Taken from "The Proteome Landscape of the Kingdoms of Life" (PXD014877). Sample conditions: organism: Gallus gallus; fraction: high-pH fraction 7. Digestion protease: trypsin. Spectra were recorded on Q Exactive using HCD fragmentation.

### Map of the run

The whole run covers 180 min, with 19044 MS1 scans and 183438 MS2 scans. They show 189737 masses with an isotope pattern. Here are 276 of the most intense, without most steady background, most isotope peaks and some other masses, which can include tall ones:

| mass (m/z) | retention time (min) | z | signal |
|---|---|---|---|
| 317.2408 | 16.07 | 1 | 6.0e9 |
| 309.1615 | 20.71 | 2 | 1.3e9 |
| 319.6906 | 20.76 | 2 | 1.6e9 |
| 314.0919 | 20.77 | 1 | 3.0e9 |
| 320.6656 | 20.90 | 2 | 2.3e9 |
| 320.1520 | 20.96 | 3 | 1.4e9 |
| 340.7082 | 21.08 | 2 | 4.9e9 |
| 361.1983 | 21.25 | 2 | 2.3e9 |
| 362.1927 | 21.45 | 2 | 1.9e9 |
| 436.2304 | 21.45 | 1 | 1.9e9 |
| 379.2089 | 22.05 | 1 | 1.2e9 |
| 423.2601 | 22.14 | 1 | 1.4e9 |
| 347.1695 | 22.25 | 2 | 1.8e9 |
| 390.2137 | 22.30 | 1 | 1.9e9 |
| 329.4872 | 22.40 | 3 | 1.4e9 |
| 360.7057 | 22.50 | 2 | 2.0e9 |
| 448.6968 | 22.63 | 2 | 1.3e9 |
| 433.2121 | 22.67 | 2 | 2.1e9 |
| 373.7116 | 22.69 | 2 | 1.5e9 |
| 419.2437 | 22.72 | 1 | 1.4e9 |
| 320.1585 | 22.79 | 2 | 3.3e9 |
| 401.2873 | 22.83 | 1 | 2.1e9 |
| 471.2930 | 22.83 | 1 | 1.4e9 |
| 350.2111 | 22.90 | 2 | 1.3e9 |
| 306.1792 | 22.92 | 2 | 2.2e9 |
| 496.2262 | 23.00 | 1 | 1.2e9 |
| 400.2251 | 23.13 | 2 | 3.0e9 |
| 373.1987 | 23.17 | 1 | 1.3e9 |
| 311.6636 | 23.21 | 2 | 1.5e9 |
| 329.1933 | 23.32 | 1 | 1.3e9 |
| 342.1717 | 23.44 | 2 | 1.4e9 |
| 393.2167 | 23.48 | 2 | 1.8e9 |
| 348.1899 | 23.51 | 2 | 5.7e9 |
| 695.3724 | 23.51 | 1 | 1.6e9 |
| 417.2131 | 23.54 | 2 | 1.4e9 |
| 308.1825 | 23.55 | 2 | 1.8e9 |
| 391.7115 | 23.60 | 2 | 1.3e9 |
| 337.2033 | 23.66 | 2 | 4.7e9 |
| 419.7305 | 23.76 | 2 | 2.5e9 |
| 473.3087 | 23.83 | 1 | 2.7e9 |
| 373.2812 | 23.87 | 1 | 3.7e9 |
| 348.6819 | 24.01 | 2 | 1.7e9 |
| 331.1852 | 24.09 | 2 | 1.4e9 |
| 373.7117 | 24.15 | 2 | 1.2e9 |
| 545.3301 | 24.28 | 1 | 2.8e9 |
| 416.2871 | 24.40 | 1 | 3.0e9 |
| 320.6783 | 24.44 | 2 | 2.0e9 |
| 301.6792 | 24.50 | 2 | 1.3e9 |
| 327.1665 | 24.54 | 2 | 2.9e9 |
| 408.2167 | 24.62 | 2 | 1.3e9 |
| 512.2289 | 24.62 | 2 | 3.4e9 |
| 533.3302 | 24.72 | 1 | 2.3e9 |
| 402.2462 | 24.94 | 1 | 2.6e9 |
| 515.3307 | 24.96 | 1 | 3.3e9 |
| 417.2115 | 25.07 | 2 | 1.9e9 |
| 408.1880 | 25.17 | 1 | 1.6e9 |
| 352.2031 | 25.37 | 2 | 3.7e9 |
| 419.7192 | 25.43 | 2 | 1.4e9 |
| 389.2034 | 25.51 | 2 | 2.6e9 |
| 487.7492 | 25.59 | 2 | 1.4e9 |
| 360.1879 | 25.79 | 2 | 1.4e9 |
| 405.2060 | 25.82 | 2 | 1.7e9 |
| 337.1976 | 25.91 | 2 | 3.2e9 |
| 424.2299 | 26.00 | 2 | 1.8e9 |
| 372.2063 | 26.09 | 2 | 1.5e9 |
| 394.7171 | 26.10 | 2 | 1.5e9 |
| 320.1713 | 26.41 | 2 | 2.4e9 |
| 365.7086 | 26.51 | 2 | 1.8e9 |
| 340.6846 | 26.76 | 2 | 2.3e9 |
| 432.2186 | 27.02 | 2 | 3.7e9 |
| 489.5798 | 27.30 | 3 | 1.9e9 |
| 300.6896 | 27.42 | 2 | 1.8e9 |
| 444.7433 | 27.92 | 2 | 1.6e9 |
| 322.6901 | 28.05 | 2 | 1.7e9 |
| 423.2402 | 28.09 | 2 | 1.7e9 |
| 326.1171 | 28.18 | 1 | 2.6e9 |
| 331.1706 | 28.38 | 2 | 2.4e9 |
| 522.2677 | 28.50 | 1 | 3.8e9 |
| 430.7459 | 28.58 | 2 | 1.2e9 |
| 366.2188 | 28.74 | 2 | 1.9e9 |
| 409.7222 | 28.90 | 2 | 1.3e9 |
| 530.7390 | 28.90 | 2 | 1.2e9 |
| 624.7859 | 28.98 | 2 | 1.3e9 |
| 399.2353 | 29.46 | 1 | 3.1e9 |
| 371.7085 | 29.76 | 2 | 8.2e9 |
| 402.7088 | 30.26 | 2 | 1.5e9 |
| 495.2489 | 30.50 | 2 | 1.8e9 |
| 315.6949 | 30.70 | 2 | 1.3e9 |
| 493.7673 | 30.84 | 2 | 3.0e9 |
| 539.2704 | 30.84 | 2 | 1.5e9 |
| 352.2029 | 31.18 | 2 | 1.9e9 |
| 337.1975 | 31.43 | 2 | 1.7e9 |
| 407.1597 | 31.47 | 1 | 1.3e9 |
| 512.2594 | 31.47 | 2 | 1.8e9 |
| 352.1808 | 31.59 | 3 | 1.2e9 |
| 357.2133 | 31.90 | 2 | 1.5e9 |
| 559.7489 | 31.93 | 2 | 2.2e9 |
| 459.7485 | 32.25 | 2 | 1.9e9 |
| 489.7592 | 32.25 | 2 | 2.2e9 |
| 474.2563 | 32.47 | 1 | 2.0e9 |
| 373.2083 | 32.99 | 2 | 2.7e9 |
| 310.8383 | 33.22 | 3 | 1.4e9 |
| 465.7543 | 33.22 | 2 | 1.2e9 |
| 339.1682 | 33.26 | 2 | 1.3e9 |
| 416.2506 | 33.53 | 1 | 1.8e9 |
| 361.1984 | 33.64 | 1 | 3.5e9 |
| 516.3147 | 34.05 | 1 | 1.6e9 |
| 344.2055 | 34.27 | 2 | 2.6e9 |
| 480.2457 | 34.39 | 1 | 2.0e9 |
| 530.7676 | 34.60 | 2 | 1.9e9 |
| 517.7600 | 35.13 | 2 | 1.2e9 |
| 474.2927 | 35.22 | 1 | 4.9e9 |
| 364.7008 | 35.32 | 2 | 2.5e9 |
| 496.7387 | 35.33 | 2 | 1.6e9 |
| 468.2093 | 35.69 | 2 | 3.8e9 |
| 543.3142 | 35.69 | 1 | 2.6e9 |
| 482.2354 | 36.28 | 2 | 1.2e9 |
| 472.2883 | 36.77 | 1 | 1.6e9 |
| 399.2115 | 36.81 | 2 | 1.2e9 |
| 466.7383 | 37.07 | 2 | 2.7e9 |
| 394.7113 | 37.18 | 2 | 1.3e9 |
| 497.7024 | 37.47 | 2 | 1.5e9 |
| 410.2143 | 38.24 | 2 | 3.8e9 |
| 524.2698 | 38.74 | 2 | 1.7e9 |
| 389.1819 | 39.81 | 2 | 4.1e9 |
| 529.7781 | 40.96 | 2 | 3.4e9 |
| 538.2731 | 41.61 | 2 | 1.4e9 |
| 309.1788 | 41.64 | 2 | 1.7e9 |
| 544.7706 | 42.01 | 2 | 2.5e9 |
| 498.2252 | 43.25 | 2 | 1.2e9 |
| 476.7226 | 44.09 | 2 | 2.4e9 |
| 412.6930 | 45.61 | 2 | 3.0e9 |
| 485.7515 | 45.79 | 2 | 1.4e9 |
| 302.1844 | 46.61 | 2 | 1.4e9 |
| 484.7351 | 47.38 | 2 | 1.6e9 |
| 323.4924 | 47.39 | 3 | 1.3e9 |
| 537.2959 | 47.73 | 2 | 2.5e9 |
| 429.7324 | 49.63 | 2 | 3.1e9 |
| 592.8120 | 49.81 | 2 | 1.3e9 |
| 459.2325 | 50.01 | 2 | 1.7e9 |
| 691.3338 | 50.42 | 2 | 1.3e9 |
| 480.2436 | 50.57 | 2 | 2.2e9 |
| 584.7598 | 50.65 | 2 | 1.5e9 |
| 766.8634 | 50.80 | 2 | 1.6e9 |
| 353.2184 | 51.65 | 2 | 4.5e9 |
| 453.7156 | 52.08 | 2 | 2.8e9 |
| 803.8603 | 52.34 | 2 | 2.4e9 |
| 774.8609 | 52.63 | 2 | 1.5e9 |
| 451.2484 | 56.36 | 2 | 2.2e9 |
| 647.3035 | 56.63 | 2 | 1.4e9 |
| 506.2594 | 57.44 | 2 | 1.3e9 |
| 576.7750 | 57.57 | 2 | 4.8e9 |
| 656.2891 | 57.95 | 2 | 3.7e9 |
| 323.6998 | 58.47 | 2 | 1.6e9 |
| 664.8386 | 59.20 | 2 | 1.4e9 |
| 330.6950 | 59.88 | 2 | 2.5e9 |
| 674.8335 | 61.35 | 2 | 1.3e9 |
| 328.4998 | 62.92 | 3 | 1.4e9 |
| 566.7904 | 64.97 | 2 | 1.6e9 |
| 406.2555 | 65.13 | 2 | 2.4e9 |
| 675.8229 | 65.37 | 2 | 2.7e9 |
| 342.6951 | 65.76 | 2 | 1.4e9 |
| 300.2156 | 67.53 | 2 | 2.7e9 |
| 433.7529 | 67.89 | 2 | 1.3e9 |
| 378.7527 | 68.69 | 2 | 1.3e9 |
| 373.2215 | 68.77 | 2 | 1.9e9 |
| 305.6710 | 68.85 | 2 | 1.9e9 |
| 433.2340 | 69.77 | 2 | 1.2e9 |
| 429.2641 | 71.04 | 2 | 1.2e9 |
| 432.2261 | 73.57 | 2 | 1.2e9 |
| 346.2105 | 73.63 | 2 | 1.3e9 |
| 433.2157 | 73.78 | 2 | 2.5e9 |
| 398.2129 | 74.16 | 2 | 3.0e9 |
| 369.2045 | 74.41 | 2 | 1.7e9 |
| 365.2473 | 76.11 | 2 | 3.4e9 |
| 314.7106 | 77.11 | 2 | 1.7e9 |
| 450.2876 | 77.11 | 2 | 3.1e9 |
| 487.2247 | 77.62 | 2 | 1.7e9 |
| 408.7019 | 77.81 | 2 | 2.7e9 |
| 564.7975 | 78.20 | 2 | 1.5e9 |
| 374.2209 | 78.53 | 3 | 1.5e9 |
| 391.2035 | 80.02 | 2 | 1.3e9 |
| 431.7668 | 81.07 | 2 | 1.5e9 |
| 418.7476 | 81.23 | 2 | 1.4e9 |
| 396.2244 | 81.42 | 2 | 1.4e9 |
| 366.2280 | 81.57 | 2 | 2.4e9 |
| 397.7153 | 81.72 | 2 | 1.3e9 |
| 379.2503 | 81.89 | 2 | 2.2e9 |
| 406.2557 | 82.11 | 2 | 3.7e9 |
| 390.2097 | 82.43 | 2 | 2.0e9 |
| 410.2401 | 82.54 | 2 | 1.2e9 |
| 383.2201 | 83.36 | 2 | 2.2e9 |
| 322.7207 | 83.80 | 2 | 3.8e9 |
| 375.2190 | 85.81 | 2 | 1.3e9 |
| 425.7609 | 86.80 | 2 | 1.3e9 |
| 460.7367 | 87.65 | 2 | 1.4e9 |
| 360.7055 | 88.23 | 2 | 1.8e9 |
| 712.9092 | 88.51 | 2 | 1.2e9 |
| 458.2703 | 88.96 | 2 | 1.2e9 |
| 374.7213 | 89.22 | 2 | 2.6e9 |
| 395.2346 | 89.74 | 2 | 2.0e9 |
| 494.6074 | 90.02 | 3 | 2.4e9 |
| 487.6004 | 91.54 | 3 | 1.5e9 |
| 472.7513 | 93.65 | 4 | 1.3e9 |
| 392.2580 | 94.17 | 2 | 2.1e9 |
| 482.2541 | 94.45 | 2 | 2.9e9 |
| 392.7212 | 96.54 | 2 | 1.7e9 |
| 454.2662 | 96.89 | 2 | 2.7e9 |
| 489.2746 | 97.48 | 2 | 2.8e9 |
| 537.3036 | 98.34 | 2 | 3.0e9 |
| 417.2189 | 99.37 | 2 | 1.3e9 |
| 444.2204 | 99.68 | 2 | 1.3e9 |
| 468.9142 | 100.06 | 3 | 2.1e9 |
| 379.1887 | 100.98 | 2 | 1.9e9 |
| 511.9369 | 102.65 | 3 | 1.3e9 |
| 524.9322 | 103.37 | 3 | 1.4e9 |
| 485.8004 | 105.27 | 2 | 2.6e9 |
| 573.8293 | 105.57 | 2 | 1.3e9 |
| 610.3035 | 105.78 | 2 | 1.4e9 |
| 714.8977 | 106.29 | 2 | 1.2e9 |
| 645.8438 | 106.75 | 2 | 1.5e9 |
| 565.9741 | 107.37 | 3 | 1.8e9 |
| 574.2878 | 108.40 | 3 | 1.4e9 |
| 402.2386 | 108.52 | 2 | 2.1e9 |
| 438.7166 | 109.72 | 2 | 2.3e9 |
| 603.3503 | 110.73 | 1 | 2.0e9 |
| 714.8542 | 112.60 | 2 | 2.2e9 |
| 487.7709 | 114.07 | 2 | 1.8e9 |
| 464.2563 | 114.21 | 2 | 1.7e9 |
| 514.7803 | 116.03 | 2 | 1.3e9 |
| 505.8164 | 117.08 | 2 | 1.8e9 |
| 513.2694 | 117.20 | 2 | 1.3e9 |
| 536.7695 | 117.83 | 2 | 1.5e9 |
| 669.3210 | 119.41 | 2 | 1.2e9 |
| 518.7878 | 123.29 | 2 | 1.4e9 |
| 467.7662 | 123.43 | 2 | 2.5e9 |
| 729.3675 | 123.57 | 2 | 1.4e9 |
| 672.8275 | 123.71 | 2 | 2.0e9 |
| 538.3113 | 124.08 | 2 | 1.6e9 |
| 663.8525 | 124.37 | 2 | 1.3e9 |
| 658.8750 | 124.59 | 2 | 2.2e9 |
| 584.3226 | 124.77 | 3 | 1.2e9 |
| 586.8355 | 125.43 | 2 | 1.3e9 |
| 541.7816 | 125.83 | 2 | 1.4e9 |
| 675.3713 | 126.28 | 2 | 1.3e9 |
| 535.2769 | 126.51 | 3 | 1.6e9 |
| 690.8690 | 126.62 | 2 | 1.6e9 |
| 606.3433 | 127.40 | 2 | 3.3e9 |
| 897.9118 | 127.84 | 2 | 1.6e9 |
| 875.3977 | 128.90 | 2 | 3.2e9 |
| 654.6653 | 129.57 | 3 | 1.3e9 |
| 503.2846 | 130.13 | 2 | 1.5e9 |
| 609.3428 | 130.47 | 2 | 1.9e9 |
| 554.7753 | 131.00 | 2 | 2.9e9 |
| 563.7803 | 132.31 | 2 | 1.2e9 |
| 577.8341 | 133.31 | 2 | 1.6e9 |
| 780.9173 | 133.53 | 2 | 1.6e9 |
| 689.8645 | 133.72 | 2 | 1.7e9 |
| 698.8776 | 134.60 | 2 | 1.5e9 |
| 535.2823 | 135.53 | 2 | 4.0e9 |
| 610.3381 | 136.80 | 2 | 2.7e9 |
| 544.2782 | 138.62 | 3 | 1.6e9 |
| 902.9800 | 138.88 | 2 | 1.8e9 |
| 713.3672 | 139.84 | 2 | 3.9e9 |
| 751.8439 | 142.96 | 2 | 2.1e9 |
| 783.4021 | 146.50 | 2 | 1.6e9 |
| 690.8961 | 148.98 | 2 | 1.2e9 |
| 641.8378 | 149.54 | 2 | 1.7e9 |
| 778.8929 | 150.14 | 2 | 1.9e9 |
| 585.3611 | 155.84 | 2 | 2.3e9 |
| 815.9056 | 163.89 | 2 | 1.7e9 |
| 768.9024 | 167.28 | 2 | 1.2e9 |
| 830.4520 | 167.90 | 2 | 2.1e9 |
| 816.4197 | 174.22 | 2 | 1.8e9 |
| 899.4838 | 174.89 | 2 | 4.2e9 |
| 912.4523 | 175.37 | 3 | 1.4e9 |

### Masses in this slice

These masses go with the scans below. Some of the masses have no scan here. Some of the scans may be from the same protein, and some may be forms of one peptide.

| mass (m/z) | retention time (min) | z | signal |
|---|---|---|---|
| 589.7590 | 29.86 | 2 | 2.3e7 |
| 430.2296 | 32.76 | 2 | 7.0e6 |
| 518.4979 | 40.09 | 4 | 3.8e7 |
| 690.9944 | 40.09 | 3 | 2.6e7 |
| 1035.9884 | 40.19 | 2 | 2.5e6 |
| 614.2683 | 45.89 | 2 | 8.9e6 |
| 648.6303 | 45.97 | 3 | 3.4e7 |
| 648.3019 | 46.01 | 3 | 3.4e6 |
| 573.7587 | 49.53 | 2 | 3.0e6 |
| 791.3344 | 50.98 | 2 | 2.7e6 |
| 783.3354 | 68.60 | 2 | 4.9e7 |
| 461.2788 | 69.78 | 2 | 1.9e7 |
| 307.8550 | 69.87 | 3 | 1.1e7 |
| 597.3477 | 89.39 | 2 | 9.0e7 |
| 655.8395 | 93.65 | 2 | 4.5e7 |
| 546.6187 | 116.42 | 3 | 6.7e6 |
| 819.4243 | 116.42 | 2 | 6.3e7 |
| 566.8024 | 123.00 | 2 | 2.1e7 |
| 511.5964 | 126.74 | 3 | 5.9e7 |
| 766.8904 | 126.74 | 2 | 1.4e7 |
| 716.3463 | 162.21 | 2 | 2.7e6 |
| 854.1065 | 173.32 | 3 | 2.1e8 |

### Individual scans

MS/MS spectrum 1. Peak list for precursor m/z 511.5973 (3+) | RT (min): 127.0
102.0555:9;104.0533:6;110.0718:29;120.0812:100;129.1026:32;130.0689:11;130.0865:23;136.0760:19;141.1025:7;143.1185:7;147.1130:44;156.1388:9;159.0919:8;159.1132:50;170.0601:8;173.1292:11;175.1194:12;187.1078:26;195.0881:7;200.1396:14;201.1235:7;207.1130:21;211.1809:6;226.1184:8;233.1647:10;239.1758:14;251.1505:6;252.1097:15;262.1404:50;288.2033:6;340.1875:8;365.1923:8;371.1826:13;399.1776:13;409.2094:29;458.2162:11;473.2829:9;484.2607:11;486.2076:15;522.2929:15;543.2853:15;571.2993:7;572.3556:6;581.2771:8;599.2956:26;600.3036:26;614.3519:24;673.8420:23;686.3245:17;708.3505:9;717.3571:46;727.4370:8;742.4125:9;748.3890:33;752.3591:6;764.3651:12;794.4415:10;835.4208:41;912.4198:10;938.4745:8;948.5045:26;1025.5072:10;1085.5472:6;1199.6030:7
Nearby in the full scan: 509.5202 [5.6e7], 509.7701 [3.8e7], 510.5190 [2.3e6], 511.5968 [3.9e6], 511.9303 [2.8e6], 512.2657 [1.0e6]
Peak annotations:
  147.1130 y1 +K
  262.1404 y2 +D
  409.2094 y3 +F
  522.2929 y4 +L
  748.3890 y6 +PE
  835.4208 y7 +S
  948.5045 y8 +L
  543.2853 y9^2 +H
  1199.6030 y11 +GG
  600.3036 y11^2
  673.8420 y12^2 +F
  717.3571 y13^2 +S
  187.1078 b2 +VS
  129.1026 y1-H2O
  130.0865 y1-NH3
  708.3505 y13-H2O^2
  159.1132 a2
  173.1292 int(LS-CO)
  195.0881 int(GH)
  201.1235 int(LS)
  251.1505 int(HL)
  252.1097 int(GGH)
  340.1875 int(PEL)
  365.1923 int(GGHL)
  399.1776 int(FGGH)
  102.0555 imm(E)
  110.0718 imm(H)
  120.0812 imm(F)
Sequence: VSFGGHLSPELFDK
P(correct): 99%

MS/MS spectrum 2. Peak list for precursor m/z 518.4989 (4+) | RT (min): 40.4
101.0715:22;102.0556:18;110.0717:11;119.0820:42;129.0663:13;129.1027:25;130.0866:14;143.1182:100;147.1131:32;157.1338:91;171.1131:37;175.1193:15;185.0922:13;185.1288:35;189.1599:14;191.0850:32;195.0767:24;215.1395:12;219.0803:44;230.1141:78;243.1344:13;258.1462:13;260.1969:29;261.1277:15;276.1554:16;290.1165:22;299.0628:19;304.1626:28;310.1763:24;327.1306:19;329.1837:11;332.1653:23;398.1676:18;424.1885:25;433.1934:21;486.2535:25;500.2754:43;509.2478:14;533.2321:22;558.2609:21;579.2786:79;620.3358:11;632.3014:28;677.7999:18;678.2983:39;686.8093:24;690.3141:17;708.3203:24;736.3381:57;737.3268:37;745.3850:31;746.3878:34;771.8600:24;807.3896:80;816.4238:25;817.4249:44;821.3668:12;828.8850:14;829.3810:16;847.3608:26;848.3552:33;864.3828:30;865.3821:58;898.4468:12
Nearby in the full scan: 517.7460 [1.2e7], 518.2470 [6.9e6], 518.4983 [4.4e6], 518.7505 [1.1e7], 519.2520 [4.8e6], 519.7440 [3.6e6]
Peak annotations:
  147.1131 y1 +K
  620.3358 y5
  558.2609 y9^2
  686.8093 y11^2 +QE
  736.3381 y12^2 +V
  771.8600 y13^2 +A
  828.8850 y14^2 +N
  185.1288 b2 +AL
  129.1027 y1-H2O
  130.0866 y1-NH3
  424.1885 y7-NH3^2
  677.7999 y11-H2O^2
  678.2983 y11-NH3^2
  157.1338 a2
  101.0715 imm(Q)
  102.0556 imm(E)
  110.0717 imm(H)
  829.3810 y14^2 iso1
Sequence: ALETNAVQEHNDETTDRK
P(correct): 90%
Likely co-fragmented peptide: TQVEPGDYK, 2+, precursor 518.75. Ions: b2 230.1141, y2 310.1763, b3 329.1837, y5 579.2786, y6 708.3203, y7 807.3896

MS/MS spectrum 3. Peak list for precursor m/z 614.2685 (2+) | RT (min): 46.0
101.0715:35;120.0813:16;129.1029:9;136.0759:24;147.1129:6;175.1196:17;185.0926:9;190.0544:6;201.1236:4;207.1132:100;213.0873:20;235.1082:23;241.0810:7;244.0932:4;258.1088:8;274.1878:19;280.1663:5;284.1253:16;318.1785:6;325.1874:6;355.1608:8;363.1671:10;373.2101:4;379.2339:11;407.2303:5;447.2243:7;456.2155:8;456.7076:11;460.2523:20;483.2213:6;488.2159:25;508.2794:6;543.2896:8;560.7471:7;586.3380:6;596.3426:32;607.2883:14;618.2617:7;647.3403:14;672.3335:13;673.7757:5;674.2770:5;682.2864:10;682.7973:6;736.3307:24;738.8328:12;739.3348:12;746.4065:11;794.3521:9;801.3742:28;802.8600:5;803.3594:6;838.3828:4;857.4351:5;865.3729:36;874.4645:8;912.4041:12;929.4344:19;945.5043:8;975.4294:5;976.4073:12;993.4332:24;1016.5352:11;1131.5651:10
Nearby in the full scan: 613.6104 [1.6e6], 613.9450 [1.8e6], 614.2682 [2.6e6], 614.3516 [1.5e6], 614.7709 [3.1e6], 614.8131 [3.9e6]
Peak annotations:
  175.1196 y1 +R
  274.1878 y2 +V
  460.2523 y4 +GE
  607.2883 y5 +M(ox)
  736.3307 y6 +E
  865.3729 y7 +E
  993.4332 y8 +Q
  235.1082 b2 +SF
  363.1671 b3 +Q
  543.2896 y5-CH4SO
  672.3335 y6-CH4SO
  801.3742 y7-CH4SO
  929.4344 y8-CH4SO
  975.4294 y8-H2O
  976.4073 y8-NH3
  488.2159 y8-H2O^2
  207.1132 a2
  258.1088 int(QE)
  101.0715 imm(Q)
  120.0813 imm(F)
Sequence: SFQEEM(ox)GEVR
P(correct): 99%

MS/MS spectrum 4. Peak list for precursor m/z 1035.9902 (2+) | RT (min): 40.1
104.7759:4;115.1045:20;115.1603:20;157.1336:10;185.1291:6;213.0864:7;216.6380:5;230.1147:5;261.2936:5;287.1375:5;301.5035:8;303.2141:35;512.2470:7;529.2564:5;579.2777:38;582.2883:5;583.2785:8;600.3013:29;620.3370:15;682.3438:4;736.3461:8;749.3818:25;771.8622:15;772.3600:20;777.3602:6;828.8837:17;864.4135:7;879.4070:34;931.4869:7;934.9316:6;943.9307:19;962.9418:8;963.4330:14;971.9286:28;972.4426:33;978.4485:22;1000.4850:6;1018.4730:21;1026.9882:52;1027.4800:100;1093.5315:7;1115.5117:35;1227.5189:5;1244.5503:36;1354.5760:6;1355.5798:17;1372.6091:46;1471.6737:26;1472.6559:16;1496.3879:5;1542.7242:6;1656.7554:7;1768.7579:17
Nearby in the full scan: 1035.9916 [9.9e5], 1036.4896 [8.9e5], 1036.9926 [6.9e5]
The same neutral mass as scan 2, at another charge and at about the same time. Recurring here: that scan's b2, y5, y12^2, y13^2 and y14^2.
Peak annotations:
  303.2141 y2 +RK
  620.3370 y5 +TTD
  749.3818 y6 +E
  864.4135 y7 +D
  978.4485 y8 +N
  1115.5117 y9 +H
  1244.5503 y10 +E
  1372.6091 y11 +Q
  1471.6737 y12 +V
  736.3461 y12^2
  1542.7242 y13 +A
  771.8622 y13^2
  1656.7554 y14 +N
  828.8837 y14^2
  879.4070 y15^2 +T
  943.9307 y16^2 +E
  1000.4850 y17^2 +L
  185.1291 b2 +AL
  529.2564 b5 +ETN
  600.3013 b6 +A
  1093.5315 b10
  1768.7579 b16
  962.9418 b17^2 +R
  1227.5189 y10-NH3
  1355.5798 y11-NH3
  934.9316 y16-H2O^2
  582.2883 b6-H2O
  583.2785 b6-NH3
  682.3438 b7-NH3
  157.1336 a2
  1026.9882 parent-H2O^2
  1027.4800 parent-NH3^2
  287.1375 int(TNA)
  772.3600 y13^2 iso1
Sequence: ALETNAVQEHNDETTDRK
P(correct): 99%

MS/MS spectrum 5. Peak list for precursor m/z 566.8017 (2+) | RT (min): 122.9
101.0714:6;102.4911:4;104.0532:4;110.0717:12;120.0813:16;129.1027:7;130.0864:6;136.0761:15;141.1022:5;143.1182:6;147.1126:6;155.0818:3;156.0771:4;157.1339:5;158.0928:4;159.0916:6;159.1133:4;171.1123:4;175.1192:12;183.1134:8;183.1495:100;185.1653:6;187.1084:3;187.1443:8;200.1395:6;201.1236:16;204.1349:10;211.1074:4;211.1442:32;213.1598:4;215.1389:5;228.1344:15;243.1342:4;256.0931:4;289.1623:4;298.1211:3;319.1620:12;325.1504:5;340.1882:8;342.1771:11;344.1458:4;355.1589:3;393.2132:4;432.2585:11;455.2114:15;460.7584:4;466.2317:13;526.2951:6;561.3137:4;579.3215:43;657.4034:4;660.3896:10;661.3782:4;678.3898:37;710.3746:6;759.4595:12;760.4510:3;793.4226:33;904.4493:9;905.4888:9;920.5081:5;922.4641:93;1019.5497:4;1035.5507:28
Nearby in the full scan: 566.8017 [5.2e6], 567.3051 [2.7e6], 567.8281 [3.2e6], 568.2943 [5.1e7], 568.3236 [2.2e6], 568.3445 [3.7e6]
Peak annotations:
  175.1192 y1 +R
  432.2585 y4 +GIS
  579.3215 y5 +F
  678.3898 y6 +V
  793.4226 y7 +D
  922.4641 y8 +E
  1035.5507 y9 +I
  211.1442 b2 +PI
  340.1882 b3 +E
  455.2114 b4 +D
  158.0928 y1-NH3
  561.3137 y5-H2O
  660.3896 y6-H2O
  661.3782 y6-NH3
  904.4493 y8-H2O
  183.1495 a2
  143.1182 int(GI-CO)
  171.1123 int(GI)
  183.1134 int(IS-H2O)
  201.1236 int(IS)
  215.1389 int(IE-CO)
  243.1342 int(IE)
  344.1458 int(EDV)
  120.0813 imm(F)
Sequence: PIEDVFGISR
P(correct): 99%

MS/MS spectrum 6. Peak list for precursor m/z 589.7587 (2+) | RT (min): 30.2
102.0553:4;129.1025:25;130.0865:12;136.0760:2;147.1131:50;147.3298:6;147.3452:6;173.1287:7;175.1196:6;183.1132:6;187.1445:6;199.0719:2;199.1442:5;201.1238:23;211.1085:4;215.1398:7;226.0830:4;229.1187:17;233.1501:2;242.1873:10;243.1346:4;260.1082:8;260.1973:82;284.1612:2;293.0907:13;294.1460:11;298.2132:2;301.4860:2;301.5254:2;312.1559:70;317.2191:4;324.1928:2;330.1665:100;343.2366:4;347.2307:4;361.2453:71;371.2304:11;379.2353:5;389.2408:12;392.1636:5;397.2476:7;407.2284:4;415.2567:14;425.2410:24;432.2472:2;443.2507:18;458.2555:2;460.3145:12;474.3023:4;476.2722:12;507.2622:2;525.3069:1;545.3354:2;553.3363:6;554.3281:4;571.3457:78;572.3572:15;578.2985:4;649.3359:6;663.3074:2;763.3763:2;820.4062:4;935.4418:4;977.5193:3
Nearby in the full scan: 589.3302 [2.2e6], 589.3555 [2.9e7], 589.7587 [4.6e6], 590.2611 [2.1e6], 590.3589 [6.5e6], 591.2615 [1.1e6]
Peak annotations:
  147.1131 y1 +K
  260.1973 y2 +L
  347.2307 y3 +S
  507.2622 y4 +C(cam)
  578.2985 y5 +A
  649.3359 y6 +A
  763.3763 y7 +N
  820.4062 y8 +G
  129.1025 y1-H2O
  130.0865 y1-NH3
  242.1873 y2-H2O
  226.0830 b2-H2O
  102.0553 a1
Sequence: ENDGNAAC(cam)SLK
P(correct): 99%

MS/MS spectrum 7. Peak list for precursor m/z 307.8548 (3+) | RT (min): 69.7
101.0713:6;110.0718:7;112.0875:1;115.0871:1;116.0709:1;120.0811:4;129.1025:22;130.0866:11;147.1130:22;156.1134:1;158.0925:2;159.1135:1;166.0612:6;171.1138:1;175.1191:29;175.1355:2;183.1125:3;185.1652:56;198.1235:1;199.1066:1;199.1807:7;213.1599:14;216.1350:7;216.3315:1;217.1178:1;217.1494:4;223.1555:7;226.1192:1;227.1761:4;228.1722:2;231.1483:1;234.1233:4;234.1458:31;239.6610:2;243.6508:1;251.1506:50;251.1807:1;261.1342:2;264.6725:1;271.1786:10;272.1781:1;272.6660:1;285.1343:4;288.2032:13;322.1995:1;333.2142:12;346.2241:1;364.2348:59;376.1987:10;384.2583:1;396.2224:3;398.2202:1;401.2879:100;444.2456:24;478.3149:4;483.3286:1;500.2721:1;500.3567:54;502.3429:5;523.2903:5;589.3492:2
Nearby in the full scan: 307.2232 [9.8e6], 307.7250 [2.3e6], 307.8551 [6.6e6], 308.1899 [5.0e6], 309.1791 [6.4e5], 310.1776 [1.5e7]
Peak annotations:
  147.1130 y1 +K
  234.1458 y2 +S
  333.2142 y3 +V
  251.1506 b2 +IH
  364.2348 b3 +L
  231.1483 b4^2 +P
  589.3492 b5 +Q
  129.1025 y1-H2O
  130.0866 y1-NH3
  216.1350 y2-H2O
  217.1178 y2-NH3
  444.2456 y4-NH3
  396.2224 y7-NH3^2
  346.2241 b3-H2O
  223.1555 a2
  101.0713 imm(Q)
  110.0718 imm(H)
Sequence: IHLPQVSK
P(correct): 95%

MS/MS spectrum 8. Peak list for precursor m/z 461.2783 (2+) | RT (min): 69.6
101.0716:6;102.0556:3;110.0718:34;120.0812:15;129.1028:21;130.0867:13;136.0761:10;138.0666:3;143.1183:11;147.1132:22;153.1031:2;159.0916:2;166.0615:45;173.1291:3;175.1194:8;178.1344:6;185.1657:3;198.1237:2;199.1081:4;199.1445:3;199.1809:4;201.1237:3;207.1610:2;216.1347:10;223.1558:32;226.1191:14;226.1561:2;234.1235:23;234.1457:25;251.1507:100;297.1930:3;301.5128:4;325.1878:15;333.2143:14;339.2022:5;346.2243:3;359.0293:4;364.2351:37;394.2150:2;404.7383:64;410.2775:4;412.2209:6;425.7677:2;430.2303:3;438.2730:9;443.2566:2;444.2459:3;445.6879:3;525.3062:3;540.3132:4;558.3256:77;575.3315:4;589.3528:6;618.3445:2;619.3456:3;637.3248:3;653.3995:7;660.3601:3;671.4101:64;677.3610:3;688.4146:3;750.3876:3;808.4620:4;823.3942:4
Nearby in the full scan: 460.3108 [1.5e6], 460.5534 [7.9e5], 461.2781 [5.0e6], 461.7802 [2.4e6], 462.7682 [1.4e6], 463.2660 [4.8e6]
The same neutral mass as scan 7, in a different charge state and at about the same time. Recurring here: scan 7's b2, b3, b5, y1, y2 and y3.
Peak annotations:
  147.1132 y1 +K
  234.1457 y2 +S
  333.2143 y3 +V
  558.3256 y5 +PQ
  671.4101 y6 +L
  808.4620 y7 +H
  404.7383 y7^2
  251.1507 b2 +IH
  364.2351 b3 +L
  589.3528 b5 +PQ
  688.4146 b6 +V
  129.1028 y1-H2O
  130.0867 y1-NH3
  216.1347 y2-H2O
  444.2459 y4-NH3
  540.3132 y5-H2O
  653.3995 y6-H2O
  346.2243 b3-H2O
  223.1558 a2
  198.1237 int(PQ-CO)
  226.1191 int(PQ)
  325.1878 int(PQV)
  339.2022 int(LPQ)
  412.2209 int(PQVS)
  438.2730 int(LPQV)
  101.0716 imm(Q)
  110.0718 imm(H)
Sequence: IHLPQVSK
P(correct): 90%

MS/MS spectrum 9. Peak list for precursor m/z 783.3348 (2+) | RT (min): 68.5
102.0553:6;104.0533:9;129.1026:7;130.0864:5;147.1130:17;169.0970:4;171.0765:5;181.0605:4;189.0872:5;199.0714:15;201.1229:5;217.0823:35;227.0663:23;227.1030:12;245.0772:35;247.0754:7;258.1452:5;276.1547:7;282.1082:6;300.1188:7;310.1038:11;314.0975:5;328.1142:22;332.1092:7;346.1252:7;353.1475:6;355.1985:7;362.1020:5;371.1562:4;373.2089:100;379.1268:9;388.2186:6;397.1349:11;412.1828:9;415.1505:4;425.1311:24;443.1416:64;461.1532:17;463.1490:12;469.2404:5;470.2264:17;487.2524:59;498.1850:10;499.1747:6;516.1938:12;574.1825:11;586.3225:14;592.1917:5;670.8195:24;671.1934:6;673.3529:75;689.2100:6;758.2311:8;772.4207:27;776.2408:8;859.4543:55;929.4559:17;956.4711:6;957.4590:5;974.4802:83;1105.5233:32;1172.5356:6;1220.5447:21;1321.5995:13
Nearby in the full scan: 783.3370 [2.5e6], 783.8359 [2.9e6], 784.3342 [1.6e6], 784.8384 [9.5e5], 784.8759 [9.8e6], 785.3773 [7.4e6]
Peak annotations:
  147.1130 y1 +K
  276.1547 y2 +E
  373.2089 y3 +P
  487.2524 y4 +N
  586.3225 y5 +V
  673.3529 y6 +S
  772.4207 y7 +V
  859.4543 y8 +S
  974.4802 y9 +D
  1105.5233 y10 +M
  1220.5447 y11 +D
  1321.5995 y12 +T
  245.0772 b2 +ED
  346.1252 b3 +T
  461.1532 b4 +D
  592.1917 b5 +M
  129.1026 y1-H2O
  130.0864 y1-NH3
  258.1452 y2-H2O
  355.1985 y3-H2O
  469.2404 y4-H2O
  470.2264 y4-NH3
  956.4711 y9-H2O
  957.4590 y9-NH3
  227.0663 b2-H2O
  328.1142 b3-H2O
  443.1416 b4-H2O
  574.1825 b5-H2O
  689.2100 b6-H2O
  776.2408 b7-H2O
  102.0553 a1
  217.0823 a2
  227.1030 int(PE)
  247.0754 int(DM)
  314.0975 int(DTD-H2O)
  332.1092 int(DTD)
  362.1020 int(DMD)
  463.1490 int(DTDM)
  104.0533 imm(M)
Sequence: EDTDMDSVSVNPEK
P(correct): 99%

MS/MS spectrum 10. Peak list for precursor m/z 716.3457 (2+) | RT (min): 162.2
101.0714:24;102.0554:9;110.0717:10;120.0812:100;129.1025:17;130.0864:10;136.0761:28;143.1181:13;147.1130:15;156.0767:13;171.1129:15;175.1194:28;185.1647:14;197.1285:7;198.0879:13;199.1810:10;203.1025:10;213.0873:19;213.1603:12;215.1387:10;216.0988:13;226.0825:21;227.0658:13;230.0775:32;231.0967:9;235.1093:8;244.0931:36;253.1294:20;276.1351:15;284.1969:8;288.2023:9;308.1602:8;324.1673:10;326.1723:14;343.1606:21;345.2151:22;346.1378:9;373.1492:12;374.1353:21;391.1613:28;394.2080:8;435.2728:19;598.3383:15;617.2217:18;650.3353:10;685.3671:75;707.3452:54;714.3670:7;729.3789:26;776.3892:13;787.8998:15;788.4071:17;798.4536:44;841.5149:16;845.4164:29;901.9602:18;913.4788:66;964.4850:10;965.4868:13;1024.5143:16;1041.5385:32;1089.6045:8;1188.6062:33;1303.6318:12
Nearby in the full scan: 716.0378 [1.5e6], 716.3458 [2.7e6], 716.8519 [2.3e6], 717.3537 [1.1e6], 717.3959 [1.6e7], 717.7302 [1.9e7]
Peak annotations:
  175.1194 y1 +R
  288.2023 y2 +L
  435.2728 y3 +F
  598.3383 y4 +Y
  685.3671 y5 +S
  798.4536 y6 +I
  913.4788 y7 +D
  1041.5385 y8 +Q
  1188.6062 y9 +F
  1303.6318 y10 +D
  244.0931 b2 +QD
  391.1613 b3 +F
  1024.5143 y8-NH3
  226.0825 b2-H2O
  227.0658 b2-NH3
  373.1492 b3-H2O
  374.1353 b3-NH3
  617.2217 b5-NH3
  101.0714 a1
  216.0988 a2
  707.3452 parent-H2O^2
  276.1351 int(FQ)
  120.0812 imm(F)
  136.0761 imm(Y)
Sequence: QDFQDISYFLR
P(correct): 99%

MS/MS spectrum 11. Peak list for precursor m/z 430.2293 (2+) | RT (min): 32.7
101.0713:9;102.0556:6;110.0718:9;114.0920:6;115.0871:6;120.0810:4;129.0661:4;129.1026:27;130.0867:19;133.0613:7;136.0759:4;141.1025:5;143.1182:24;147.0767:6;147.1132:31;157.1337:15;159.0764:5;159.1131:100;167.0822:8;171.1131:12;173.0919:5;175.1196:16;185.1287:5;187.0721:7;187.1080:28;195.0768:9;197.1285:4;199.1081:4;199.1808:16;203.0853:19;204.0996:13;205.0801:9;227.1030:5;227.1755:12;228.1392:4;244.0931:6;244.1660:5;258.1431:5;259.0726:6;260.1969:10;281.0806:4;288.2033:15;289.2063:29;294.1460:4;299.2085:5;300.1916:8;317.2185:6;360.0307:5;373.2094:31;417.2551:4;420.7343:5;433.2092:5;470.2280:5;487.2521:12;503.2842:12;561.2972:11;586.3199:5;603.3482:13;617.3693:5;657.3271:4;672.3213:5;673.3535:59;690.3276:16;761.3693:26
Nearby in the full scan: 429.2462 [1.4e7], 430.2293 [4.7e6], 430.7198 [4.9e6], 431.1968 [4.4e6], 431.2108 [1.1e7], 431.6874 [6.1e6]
Compared with scan 9, this peptide measures about 706.21 Da lighter. Shared peaks include scan 9's y1, y5 and y6.
Peak annotations:
  147.1132 y1 +K
  586.3199 y5
  673.3535 y6 +S
  187.1080 b2 +SV
  373.2094 b4 +SV
  487.2521 b5 +N
  129.1026 y1-H2O
  130.0867 y1-NH3
  258.1431 y2-H2O
  470.2280 b5-NH3
  159.1131 a2
  102.0556 imm(E)
Sequence: SVSVNPEK
P(correct): 99%

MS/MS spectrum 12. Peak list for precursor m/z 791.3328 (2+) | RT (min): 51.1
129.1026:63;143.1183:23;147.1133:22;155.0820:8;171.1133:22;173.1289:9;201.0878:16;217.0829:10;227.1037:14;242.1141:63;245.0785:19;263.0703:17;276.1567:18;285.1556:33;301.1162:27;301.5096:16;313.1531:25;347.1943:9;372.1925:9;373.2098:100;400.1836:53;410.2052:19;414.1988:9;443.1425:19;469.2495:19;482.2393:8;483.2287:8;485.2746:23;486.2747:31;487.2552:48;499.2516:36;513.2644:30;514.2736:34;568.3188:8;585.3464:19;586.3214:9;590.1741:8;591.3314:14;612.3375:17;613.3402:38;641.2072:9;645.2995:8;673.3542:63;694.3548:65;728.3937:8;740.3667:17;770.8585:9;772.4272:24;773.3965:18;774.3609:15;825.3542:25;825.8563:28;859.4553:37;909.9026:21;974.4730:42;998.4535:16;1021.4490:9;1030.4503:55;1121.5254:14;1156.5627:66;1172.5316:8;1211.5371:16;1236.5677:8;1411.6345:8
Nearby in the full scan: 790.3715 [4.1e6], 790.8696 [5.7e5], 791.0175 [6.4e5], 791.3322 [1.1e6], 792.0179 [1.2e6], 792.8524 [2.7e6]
Relative to scan 9, this peptide measures about 16.00 Da heavier. Shared peaks include scan 9's y1, y2, y3, y4, y5, y6, y7 and y8. Moved by the same mass: that scan's y10 to 1121.5254.
Peak annotations:
  147.1133 y1 +K
  276.1567 y2 +E
  373.2098 y3 +P
  487.2552 y4 +N
  586.3214 y5 +V
  673.3542 y6 +S
  772.4272 y7 +V
  859.4553 y8 +S
  1121.5254 y10 +M(ox)D
  245.0785 b2 +ED
  129.1026 y1-H2O
  443.1425 b4-H2O
  590.1741 b5-H2O
  217.0829 a2
Sequence: EDTDM(ox)DSVSVNPEK
P(correct): 99%

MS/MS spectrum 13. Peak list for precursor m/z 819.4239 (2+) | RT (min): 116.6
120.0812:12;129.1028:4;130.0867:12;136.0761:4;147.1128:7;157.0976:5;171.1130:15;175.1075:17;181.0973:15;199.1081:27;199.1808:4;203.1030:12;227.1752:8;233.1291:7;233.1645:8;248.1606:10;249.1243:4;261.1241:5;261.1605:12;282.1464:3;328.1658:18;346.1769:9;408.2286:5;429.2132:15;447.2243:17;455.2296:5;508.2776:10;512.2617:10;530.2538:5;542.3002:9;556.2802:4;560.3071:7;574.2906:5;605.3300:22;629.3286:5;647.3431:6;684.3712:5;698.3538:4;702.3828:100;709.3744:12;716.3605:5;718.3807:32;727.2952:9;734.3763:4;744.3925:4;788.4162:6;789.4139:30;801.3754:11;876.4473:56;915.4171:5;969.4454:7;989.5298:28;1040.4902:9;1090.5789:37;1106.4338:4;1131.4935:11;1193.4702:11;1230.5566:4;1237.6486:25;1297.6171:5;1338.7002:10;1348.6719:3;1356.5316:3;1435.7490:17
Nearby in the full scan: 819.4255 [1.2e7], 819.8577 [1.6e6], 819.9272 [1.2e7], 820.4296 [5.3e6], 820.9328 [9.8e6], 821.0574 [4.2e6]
Peak annotations:
  147.1128 y1 +K
  248.1606 y2 +T
  508.2776 y4 +PY
  605.3300 y5 +P
  702.3828 y6 +P
  789.4139 y7 +S
  876.4473 y8 +S
  989.5298 y9 +L
  1090.5789 y10 +T
  1237.6486 y11 +F
  1338.7002 y12 +T
  1435.7490 y13 +P
  718.3807 y13^2
  203.1030 b2 +TT
  129.1028 y1-H2O
  130.0867 y1-NH3
  684.3712 y6-H2O
  709.3744 y13-H2O^2
  282.1464 b3-H2O
  744.3925 b7-H2O
  175.1075 a2
  171.1130 int(TP-CO)
  181.0973 int(TP-H2O)
  199.1081 int(TP)
  233.1291 int(PY-CO)
  249.1243 int(TF)
  261.1241 int(PY)
  328.1658 int(PTF-H2O)
  346.1769 int(PTF)
  447.2243 int(TPTF)
  455.2296 int(PPPY)
  556.2802 int(PPPYT)
  560.3071 int(PTFTL)
  647.3431 int(PTFTLS)
  120.0812 imm(F)
  136.0761 imm(Y)
Sequence: TTPTFTLSSPPPYTK
P(correct): 99%

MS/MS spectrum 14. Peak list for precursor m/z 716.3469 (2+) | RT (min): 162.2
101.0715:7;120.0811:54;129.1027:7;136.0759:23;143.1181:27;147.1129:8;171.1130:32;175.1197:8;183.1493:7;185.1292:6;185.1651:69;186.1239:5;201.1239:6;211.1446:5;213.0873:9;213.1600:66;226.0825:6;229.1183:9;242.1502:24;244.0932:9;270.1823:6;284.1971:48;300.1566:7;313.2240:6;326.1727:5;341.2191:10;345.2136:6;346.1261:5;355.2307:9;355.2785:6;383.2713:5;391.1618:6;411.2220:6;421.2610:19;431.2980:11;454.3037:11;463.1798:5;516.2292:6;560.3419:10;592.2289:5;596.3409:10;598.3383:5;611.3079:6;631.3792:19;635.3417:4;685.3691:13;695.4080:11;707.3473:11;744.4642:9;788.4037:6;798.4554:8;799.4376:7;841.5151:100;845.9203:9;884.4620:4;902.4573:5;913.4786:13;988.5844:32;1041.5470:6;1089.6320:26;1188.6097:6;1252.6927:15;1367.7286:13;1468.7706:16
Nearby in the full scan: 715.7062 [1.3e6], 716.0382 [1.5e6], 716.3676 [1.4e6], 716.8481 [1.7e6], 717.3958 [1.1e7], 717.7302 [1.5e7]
Same precursor as scan 10 and at about the same time. The peaks in common include scan 10's b3, y1, y4, y5, y6, y7, y8 and y9.
Peak annotations:
  175.1197 y1 +R
  598.3383 y4 +YFL
  685.3691 y5 +S
  798.4554 y6 +I
  913.4786 y7 +D
  1041.5470 y8 +Q
  1188.6097 y9 +F
  244.0932 b2 +QD
  391.1618 b3 +F
  226.0825 b2-H2O
  101.0715 a1
  707.3473 parent-H2O^2
  120.0811 imm(F)
  136.0759 imm(Y)
Sequence: QDFQDISYFLR
P(correct): 99%

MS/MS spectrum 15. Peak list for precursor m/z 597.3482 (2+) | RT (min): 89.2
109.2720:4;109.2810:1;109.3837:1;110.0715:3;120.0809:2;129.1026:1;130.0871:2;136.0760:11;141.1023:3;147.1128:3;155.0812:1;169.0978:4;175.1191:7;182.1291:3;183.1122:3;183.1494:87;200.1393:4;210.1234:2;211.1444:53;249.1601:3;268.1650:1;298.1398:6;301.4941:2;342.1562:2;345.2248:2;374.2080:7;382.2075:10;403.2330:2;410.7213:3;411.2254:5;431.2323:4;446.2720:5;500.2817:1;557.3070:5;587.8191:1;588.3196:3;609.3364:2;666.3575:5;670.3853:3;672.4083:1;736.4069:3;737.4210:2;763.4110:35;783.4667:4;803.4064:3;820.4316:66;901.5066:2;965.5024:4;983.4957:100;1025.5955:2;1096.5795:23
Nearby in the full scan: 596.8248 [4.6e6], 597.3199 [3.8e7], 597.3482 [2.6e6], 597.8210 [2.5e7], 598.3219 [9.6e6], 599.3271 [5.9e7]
Peak annotations:
  147.1128 y1 +K
  403.2330 y3 +QQ
  500.2817 y4 +P
  557.3070 y5 +G
  670.3853 y6 +L
  783.4667 y7 +L
  1025.5955 y9 +EI
  169.0978 b2 +PA
  298.1398 b3 +E
  411.2254 b4 +I
  129.1026 y1-H2O
  130.0871 y1-NH3
  901.5066 b9-H2O
  141.1023 a2
Sequence: PAEILLGPQQK
P(correct): 90%

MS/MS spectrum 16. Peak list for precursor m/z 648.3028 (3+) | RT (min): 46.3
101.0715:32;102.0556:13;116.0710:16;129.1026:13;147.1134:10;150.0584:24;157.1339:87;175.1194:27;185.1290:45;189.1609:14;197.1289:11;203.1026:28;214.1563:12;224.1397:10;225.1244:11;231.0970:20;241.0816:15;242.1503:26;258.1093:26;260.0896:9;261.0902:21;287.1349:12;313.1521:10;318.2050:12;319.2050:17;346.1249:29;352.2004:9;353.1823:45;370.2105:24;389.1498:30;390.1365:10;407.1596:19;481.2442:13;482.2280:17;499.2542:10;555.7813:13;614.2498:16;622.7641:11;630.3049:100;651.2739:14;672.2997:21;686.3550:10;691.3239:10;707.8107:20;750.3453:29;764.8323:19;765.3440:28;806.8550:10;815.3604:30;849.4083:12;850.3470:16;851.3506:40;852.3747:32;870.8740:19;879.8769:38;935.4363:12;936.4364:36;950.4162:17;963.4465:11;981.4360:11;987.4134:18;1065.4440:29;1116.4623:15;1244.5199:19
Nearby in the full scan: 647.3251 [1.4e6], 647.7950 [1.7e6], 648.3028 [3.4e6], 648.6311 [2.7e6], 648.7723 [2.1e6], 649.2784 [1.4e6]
Compared with scan 4, this peptide measures about 128.08 Da lighter. Shared peaks include scan 4's b2. Shifted by that mass, divided by the ion's charge: that scan's y9 to 987.4134 (y8 here), y10 to 1116.4623 (y9 here), y11 to 1244.5199 (y10 here), y12^2 to 672.2997 (y11^2 here), y13^2 to 707.8107 (y12^2 here).
Peak annotations:
  175.1194 y1 +R
  850.3470 y7
  987.4134 y8 +H
  1116.4623 y9 +E
  1244.5199 y10 +Q
  622.7641 y10^2
  672.2997 y11^2 +V
  707.8107 y12^2 +A
  764.8323 y13^2 +N
  815.3604 y14^2 +T
  879.8769 y15^2 +E
  936.4364 y16^2 +L
  185.1290 b2 +AL
  614.2498 y10-NH3^2
  806.8550 y14-NH3^2
  870.8740 y15-H2O^2
  157.1339 a2
  287.1349 int(TNA)
  346.1249 int(DET)
  101.0715 imm(Q)
  102.0556 imm(E)
Sequence: ALETNAVQEHNDETTDR
P(correct): 90%

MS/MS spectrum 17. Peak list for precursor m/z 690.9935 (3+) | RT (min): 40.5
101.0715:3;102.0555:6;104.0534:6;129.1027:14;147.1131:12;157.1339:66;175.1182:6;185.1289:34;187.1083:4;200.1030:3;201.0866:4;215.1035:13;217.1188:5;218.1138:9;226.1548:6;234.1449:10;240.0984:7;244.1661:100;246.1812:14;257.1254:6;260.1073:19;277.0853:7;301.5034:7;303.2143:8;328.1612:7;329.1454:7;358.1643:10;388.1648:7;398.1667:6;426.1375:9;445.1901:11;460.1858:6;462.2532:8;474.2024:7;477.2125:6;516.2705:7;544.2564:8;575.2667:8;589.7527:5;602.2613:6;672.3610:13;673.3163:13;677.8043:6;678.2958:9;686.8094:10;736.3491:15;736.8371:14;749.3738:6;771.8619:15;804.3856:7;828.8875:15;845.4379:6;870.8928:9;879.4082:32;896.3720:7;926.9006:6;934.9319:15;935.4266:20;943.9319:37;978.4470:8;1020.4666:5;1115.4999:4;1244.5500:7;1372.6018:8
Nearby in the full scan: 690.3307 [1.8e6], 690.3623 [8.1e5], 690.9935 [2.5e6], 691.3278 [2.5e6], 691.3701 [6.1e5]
Same neutral mass as scan 4, at another charge and at about the same time. The peaks in common include scan 4's y9, y10, y11, y12^2, y13^2, y14^2, y15^2 and y16^2.
Peak annotations:
  147.1131 y1 +K
  303.2143 y2 +R
  749.3738 y6
  978.4470 y8 +ND
  1115.4999 y9 +H
  1244.5500 y10 +E
  1372.6018 y11 +Q
  686.8094 y11^2
  736.3491 y12^2 +V
  771.8619 y13^2 +A
  828.8875 y14^2 +N
  879.4082 y15^2 +T
  943.9319 y16^2 +E
  185.1289 b2 +AL
  129.1027 y1-H2O
  677.8043 y11-H2O^2
  678.2958 y11-NH3^2
  870.8928 y15-NH3^2
  934.9319 y16-H2O^2
  935.4266 y16-NH3^2
  157.1339 a2
  101.0715 imm(Q)
  102.0555 imm(E)
Sequence: ALETNAVQEHNDETTDRK
P(correct): 99%

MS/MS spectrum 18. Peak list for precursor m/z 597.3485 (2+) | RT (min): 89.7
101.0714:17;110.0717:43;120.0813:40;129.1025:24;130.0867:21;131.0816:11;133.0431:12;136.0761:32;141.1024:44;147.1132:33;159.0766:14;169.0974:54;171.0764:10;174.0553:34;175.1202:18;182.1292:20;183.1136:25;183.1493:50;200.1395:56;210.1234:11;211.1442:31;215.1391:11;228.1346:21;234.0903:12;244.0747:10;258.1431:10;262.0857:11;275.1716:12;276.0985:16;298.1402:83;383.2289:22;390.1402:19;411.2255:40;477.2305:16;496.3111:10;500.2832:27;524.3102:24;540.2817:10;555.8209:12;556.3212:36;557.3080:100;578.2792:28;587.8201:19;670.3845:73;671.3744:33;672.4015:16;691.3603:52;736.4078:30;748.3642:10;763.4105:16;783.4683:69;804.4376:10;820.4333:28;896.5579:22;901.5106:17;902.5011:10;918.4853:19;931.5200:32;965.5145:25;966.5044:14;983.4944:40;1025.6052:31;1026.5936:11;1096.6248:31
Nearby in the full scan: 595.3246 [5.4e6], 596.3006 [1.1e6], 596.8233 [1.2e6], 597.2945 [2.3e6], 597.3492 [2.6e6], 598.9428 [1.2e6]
Same precursor as scan 15. Recurring here: that scan's b3, b4, y1, y4, y5, y6, y7 and y9.
Peak annotations:
  147.1132 y1 +K
  275.1716 y2 +Q
  500.2832 y4 +PQ
  557.3080 y5 +G
  670.3845 y6 +L
  783.4683 y7 +L
  896.5579 y8 +I
  1025.6052 y9 +E
  1096.6248 y10 +A
  169.0974 b2 +PA
  298.1402 b3 +E
  411.2255 b4 +I
  524.3102 b5 +L
  129.1025 y1-H2O
  130.0867 y1-NH3
  258.1431 y2-NH3
  540.2817 y5-NH3
  901.5106 b9-H2O
  902.5011 b9-NH3
  141.1024 a2
  383.2289 a4
  496.3111 a5
  101.0714 imm(Q)
Sequence: PAEILLGPQQK
P(correct): 99%

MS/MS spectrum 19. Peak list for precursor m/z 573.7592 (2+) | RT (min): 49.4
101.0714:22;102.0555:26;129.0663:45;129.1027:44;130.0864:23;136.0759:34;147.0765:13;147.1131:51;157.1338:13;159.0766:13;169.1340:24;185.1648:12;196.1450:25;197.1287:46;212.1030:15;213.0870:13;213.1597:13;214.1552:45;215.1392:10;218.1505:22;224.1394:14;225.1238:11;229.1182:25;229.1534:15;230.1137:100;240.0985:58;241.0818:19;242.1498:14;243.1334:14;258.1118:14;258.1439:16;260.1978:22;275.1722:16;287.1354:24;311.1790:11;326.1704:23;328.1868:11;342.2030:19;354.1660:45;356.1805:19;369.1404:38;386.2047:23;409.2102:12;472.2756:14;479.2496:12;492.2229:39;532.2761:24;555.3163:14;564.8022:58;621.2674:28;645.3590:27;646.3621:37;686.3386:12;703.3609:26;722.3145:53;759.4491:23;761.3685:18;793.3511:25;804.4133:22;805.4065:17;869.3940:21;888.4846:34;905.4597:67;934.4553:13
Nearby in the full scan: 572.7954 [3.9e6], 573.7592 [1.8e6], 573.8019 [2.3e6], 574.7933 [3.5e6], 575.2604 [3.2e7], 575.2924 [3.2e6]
Peak annotations:
  147.1131 y1 +K
  275.1722 y2 +Q
  492.2229 y4 +GC(cam)
  621.2674 y5 +E
  722.3145 y6 +T
  793.3511 y7 +A
  241.0818 b2 +(pyro)-QE
  354.1660 b3 +L
  129.1027 y1-H2O
  130.0864 y1-NH3
  258.1439 y2-NH3
  213.0870 a2
  326.1704 a3
  101.0714 imm(Q)
  102.0555 imm(E)
Sequence: (pyro)-QELATEGC(cam)QK
P(correct): 99%

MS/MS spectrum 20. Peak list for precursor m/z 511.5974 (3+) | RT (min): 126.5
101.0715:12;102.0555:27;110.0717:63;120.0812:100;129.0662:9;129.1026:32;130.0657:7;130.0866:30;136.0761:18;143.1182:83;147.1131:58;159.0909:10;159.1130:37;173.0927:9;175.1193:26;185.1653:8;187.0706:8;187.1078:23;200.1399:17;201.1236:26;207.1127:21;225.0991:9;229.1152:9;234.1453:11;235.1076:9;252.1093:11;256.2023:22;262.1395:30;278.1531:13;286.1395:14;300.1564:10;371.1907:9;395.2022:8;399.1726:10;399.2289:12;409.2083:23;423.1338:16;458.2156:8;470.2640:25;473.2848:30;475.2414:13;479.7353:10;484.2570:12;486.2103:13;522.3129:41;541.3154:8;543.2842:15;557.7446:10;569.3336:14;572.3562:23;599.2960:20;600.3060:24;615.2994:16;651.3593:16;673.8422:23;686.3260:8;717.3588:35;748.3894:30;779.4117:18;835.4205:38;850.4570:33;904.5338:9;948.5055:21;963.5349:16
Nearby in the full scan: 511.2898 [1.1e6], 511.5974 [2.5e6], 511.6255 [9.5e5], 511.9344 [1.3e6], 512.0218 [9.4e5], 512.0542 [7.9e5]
Same precursor as scan 1. Recurring here: scan 1's y3, y6, y7, y8, y9^2, y11^2, y12^2 and y13^2.
Peak annotations:
  147.1131 y1 +K
  262.1395 y2 +D
  409.2083 y3 +F
  748.3894 y6 +PEL
  835.4205 y7 +S
  948.5055 y8 +L
  543.2842 y9^2 +H
  600.3060 y11^2 +GG
  673.8422 y12^2 +F
  717.3588 y13^2 +S
  187.1078 b2 +VS
  129.1026 y1-H2O
  130.0866 y1-NH3
  159.1130 a2
  201.1236 int(LS)
  207.1127 int(SF-CO)
  235.1076 int(SF)
  252.1093 int(GGH)
  395.2022 int(GHLS)
  102.0555 imm(E)
  110.0717 imm(H)
  120.0812 imm(F)
Sequence: VSFGGHLSPELFDK
P(correct): 99%

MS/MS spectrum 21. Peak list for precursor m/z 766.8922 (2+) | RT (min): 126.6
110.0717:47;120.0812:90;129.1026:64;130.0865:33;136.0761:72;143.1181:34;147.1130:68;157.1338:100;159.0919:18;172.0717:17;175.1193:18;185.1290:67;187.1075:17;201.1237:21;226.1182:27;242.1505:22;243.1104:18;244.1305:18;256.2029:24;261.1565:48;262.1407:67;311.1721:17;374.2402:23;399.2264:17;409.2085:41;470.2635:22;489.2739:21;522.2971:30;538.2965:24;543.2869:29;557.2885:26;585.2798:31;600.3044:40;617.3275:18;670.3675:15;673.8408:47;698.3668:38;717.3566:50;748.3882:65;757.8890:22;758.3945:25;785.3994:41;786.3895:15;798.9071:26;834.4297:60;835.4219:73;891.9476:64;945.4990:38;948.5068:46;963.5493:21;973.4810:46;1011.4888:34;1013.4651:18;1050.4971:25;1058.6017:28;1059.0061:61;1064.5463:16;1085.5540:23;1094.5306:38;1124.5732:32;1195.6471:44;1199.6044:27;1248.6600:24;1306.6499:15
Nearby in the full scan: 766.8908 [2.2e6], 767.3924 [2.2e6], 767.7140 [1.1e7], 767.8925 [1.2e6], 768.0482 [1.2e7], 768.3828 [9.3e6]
The same neutral mass as scan 1, in a different charge state and at about the same time. Recurring here: scan 1's y6, y7, y8, y9^2, y11, y11^2, y12^2 and y13^2.
Peak annotations:
  147.1130 y1 +K
  262.1407 y2 +D
  409.2085 y3 +F
  522.2971 y4 +L
  748.3882 y6 +PE
  835.4219 y7 +S
  948.5068 y8 +L
  1085.5540 y9 +H
  543.2869 y9^2
  1199.6044 y11 +GG
  600.3044 y11^2
  673.8408 y12^2 +F
  717.3566 y13^2 +S
  187.1075 b2 +VS
  585.2798 b6
  698.3668 b7 +L
  785.3994 b8 +S
  1011.4888 b10 +PE
  1124.5732 b11 +L
  129.1026 y1-H2O
  130.0865 y1-NH3
  244.1305 y2-H2O
  670.3675 a7
  757.8890 parent-H2O^2
  201.1237 int(LS)
  110.0717 imm(H)
  120.0812 imm(F)
  758.3945 parent-H2O^2 iso1
Sequence: VSFGGHLSPELFDK
P(correct): 99%

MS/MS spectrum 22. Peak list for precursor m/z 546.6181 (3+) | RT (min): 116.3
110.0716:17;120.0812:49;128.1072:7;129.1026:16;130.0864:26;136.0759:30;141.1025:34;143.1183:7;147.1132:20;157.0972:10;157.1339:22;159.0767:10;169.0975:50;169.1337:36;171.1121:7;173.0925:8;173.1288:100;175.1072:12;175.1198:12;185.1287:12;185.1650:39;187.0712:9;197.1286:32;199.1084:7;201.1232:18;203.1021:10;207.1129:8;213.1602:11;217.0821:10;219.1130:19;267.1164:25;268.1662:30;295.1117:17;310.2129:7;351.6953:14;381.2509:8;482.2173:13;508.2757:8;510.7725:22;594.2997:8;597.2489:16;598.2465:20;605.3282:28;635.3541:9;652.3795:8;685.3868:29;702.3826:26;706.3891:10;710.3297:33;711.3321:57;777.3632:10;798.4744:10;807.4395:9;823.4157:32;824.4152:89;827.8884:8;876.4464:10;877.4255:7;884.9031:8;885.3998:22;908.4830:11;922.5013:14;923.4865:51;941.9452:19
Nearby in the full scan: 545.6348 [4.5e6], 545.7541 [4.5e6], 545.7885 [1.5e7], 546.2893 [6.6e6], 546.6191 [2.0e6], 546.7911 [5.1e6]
Same neutral mass as scan 13, at another charge and at about the same time. The peaks in common include scan 13's b2, y1, y4, y5, y6 and y8.
Peak annotations:
  147.1132 y1 +K
  508.2757 y4 +PYT
  605.3282 y5 +P
  702.3826 y6 +P
  351.6953 y6^2
  876.4464 y8 +SS
  203.1021 b2 +TT
  129.1026 y1-H2O
  130.0864 y1-NH3
  175.1072 a2
  120.0812 imm(F)
  136.0759 imm(Y)
Sequence: TTPTFTLSSPPPYTK
P(correct): 90%
Likely co-fragmented peptide: APVIIDC(cam)FR, 2+, precursor 545.79. Ions: b2 169.0975, y1 175.1198, b3 268.1662, b4 381.2509, y3 482.2173, y4 597.2489, y5 710.3297, y6 823.4157

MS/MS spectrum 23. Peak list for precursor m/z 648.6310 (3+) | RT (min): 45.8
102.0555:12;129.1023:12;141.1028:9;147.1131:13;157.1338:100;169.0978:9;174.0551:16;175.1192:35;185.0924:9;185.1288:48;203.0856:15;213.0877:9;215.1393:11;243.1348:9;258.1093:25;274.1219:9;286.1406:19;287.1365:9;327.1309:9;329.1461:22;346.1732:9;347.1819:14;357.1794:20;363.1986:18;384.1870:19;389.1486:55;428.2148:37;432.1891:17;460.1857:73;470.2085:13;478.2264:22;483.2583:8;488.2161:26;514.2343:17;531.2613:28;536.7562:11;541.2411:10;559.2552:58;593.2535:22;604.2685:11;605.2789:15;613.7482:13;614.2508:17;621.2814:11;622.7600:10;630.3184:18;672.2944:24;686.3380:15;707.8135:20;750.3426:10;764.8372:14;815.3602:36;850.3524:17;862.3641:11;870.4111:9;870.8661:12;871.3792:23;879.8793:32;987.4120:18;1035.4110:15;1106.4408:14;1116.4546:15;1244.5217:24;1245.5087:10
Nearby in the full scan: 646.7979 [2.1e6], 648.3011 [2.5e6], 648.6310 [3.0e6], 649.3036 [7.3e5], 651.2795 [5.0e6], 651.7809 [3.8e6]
Peak annotations:
  175.1192 y1 +R
  621.2814 y5
  850.3524 y7 +ND
  987.4120 y8 +H
  1116.4546 y9 +E
  1244.5217 y10 +Q
  622.7600 y10^2
  672.2944 y11^2 +V
  707.8135 y12^2 +A
  764.8372 y13^2 +N
  815.3602 y14^2 +T
  879.8793 y15^2 +E
  185.1288 b2 +AL
  614.2508 y10-NH3^2
  870.8661 y15-H2O^2
  157.1338 a2
  287.1365 int(TNA)
  357.1794 int(VQE)
  428.2148 int(AVQE)
  102.0555 imm(E)
Sequence: ALETNAVQEHNDETTDR isolated at M+1
P(correct): 99%

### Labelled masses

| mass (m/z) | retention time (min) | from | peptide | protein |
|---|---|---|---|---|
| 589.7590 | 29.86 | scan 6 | ENDGNAAC(cam)SLK | MKI67 |
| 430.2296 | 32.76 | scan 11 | SVSVNPEK | MKI67 |
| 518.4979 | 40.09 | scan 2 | ALETNAVQEHNDETTDRK | MKI67 |
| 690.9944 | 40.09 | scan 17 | ALETNAVQEHNDETTDRK | MKI67 |
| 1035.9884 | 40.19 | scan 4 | ALETNAVQEHNDETTDRK | MKI67 |
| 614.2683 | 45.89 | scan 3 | SFQEEM(ox)GEVR | MKI67 |
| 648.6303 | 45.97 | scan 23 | ALETNAVQEHNDETTDR isolated at M+1 | MKI67 |
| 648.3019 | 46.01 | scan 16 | ALETNAVQEHNDETTDR | MKI67 |
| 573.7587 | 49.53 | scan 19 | (pyro)-QELATEGC(cam)QK | MKI67 |
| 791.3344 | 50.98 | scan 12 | EDTDM(ox)DSVSVNPEK | MKI67 |
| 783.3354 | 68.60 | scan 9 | EDTDMDSVSVNPEK | MKI67 |
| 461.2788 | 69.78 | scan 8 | IHLPQVSK | MKI67 |
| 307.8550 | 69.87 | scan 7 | IHLPQVSK | MKI67 |
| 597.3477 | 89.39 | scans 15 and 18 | PAEILLGPQQK | MKI67 |
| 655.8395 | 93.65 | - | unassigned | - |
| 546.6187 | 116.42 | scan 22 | TTPTFTLSSPPPYTK | MKI67 |
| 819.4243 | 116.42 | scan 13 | TTPTFTLSSPPPYTK | MKI67 |
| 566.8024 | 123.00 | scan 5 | PIEDVFGISR | MKI67 |
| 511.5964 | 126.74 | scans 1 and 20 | VSFGGHLSPELFDK | MKI67 |
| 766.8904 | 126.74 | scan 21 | VSFGGHLSPELFDK | MKI67 |
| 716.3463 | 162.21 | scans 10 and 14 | QDFQDISYFLR | MKI67 |
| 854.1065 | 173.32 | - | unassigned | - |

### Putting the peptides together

- Scans 1, 2, 3, 4, 5, 6, 7, 8, 9, 10, 11, 12, 13, 14, 15, 16, 17, 18, 19, 20, 21, 22 and 23: 13 peptides of Marker of proliferation Ki-67 (MKI67, A0A8V0XI12). These scans cover residues 39-46, 326-336, 548-565, 571-580, 653-666, 739-753, 1005-1015, 1041-1054, 1314-1324, 1387-1396 and 1533-1542 of its 2540 residues.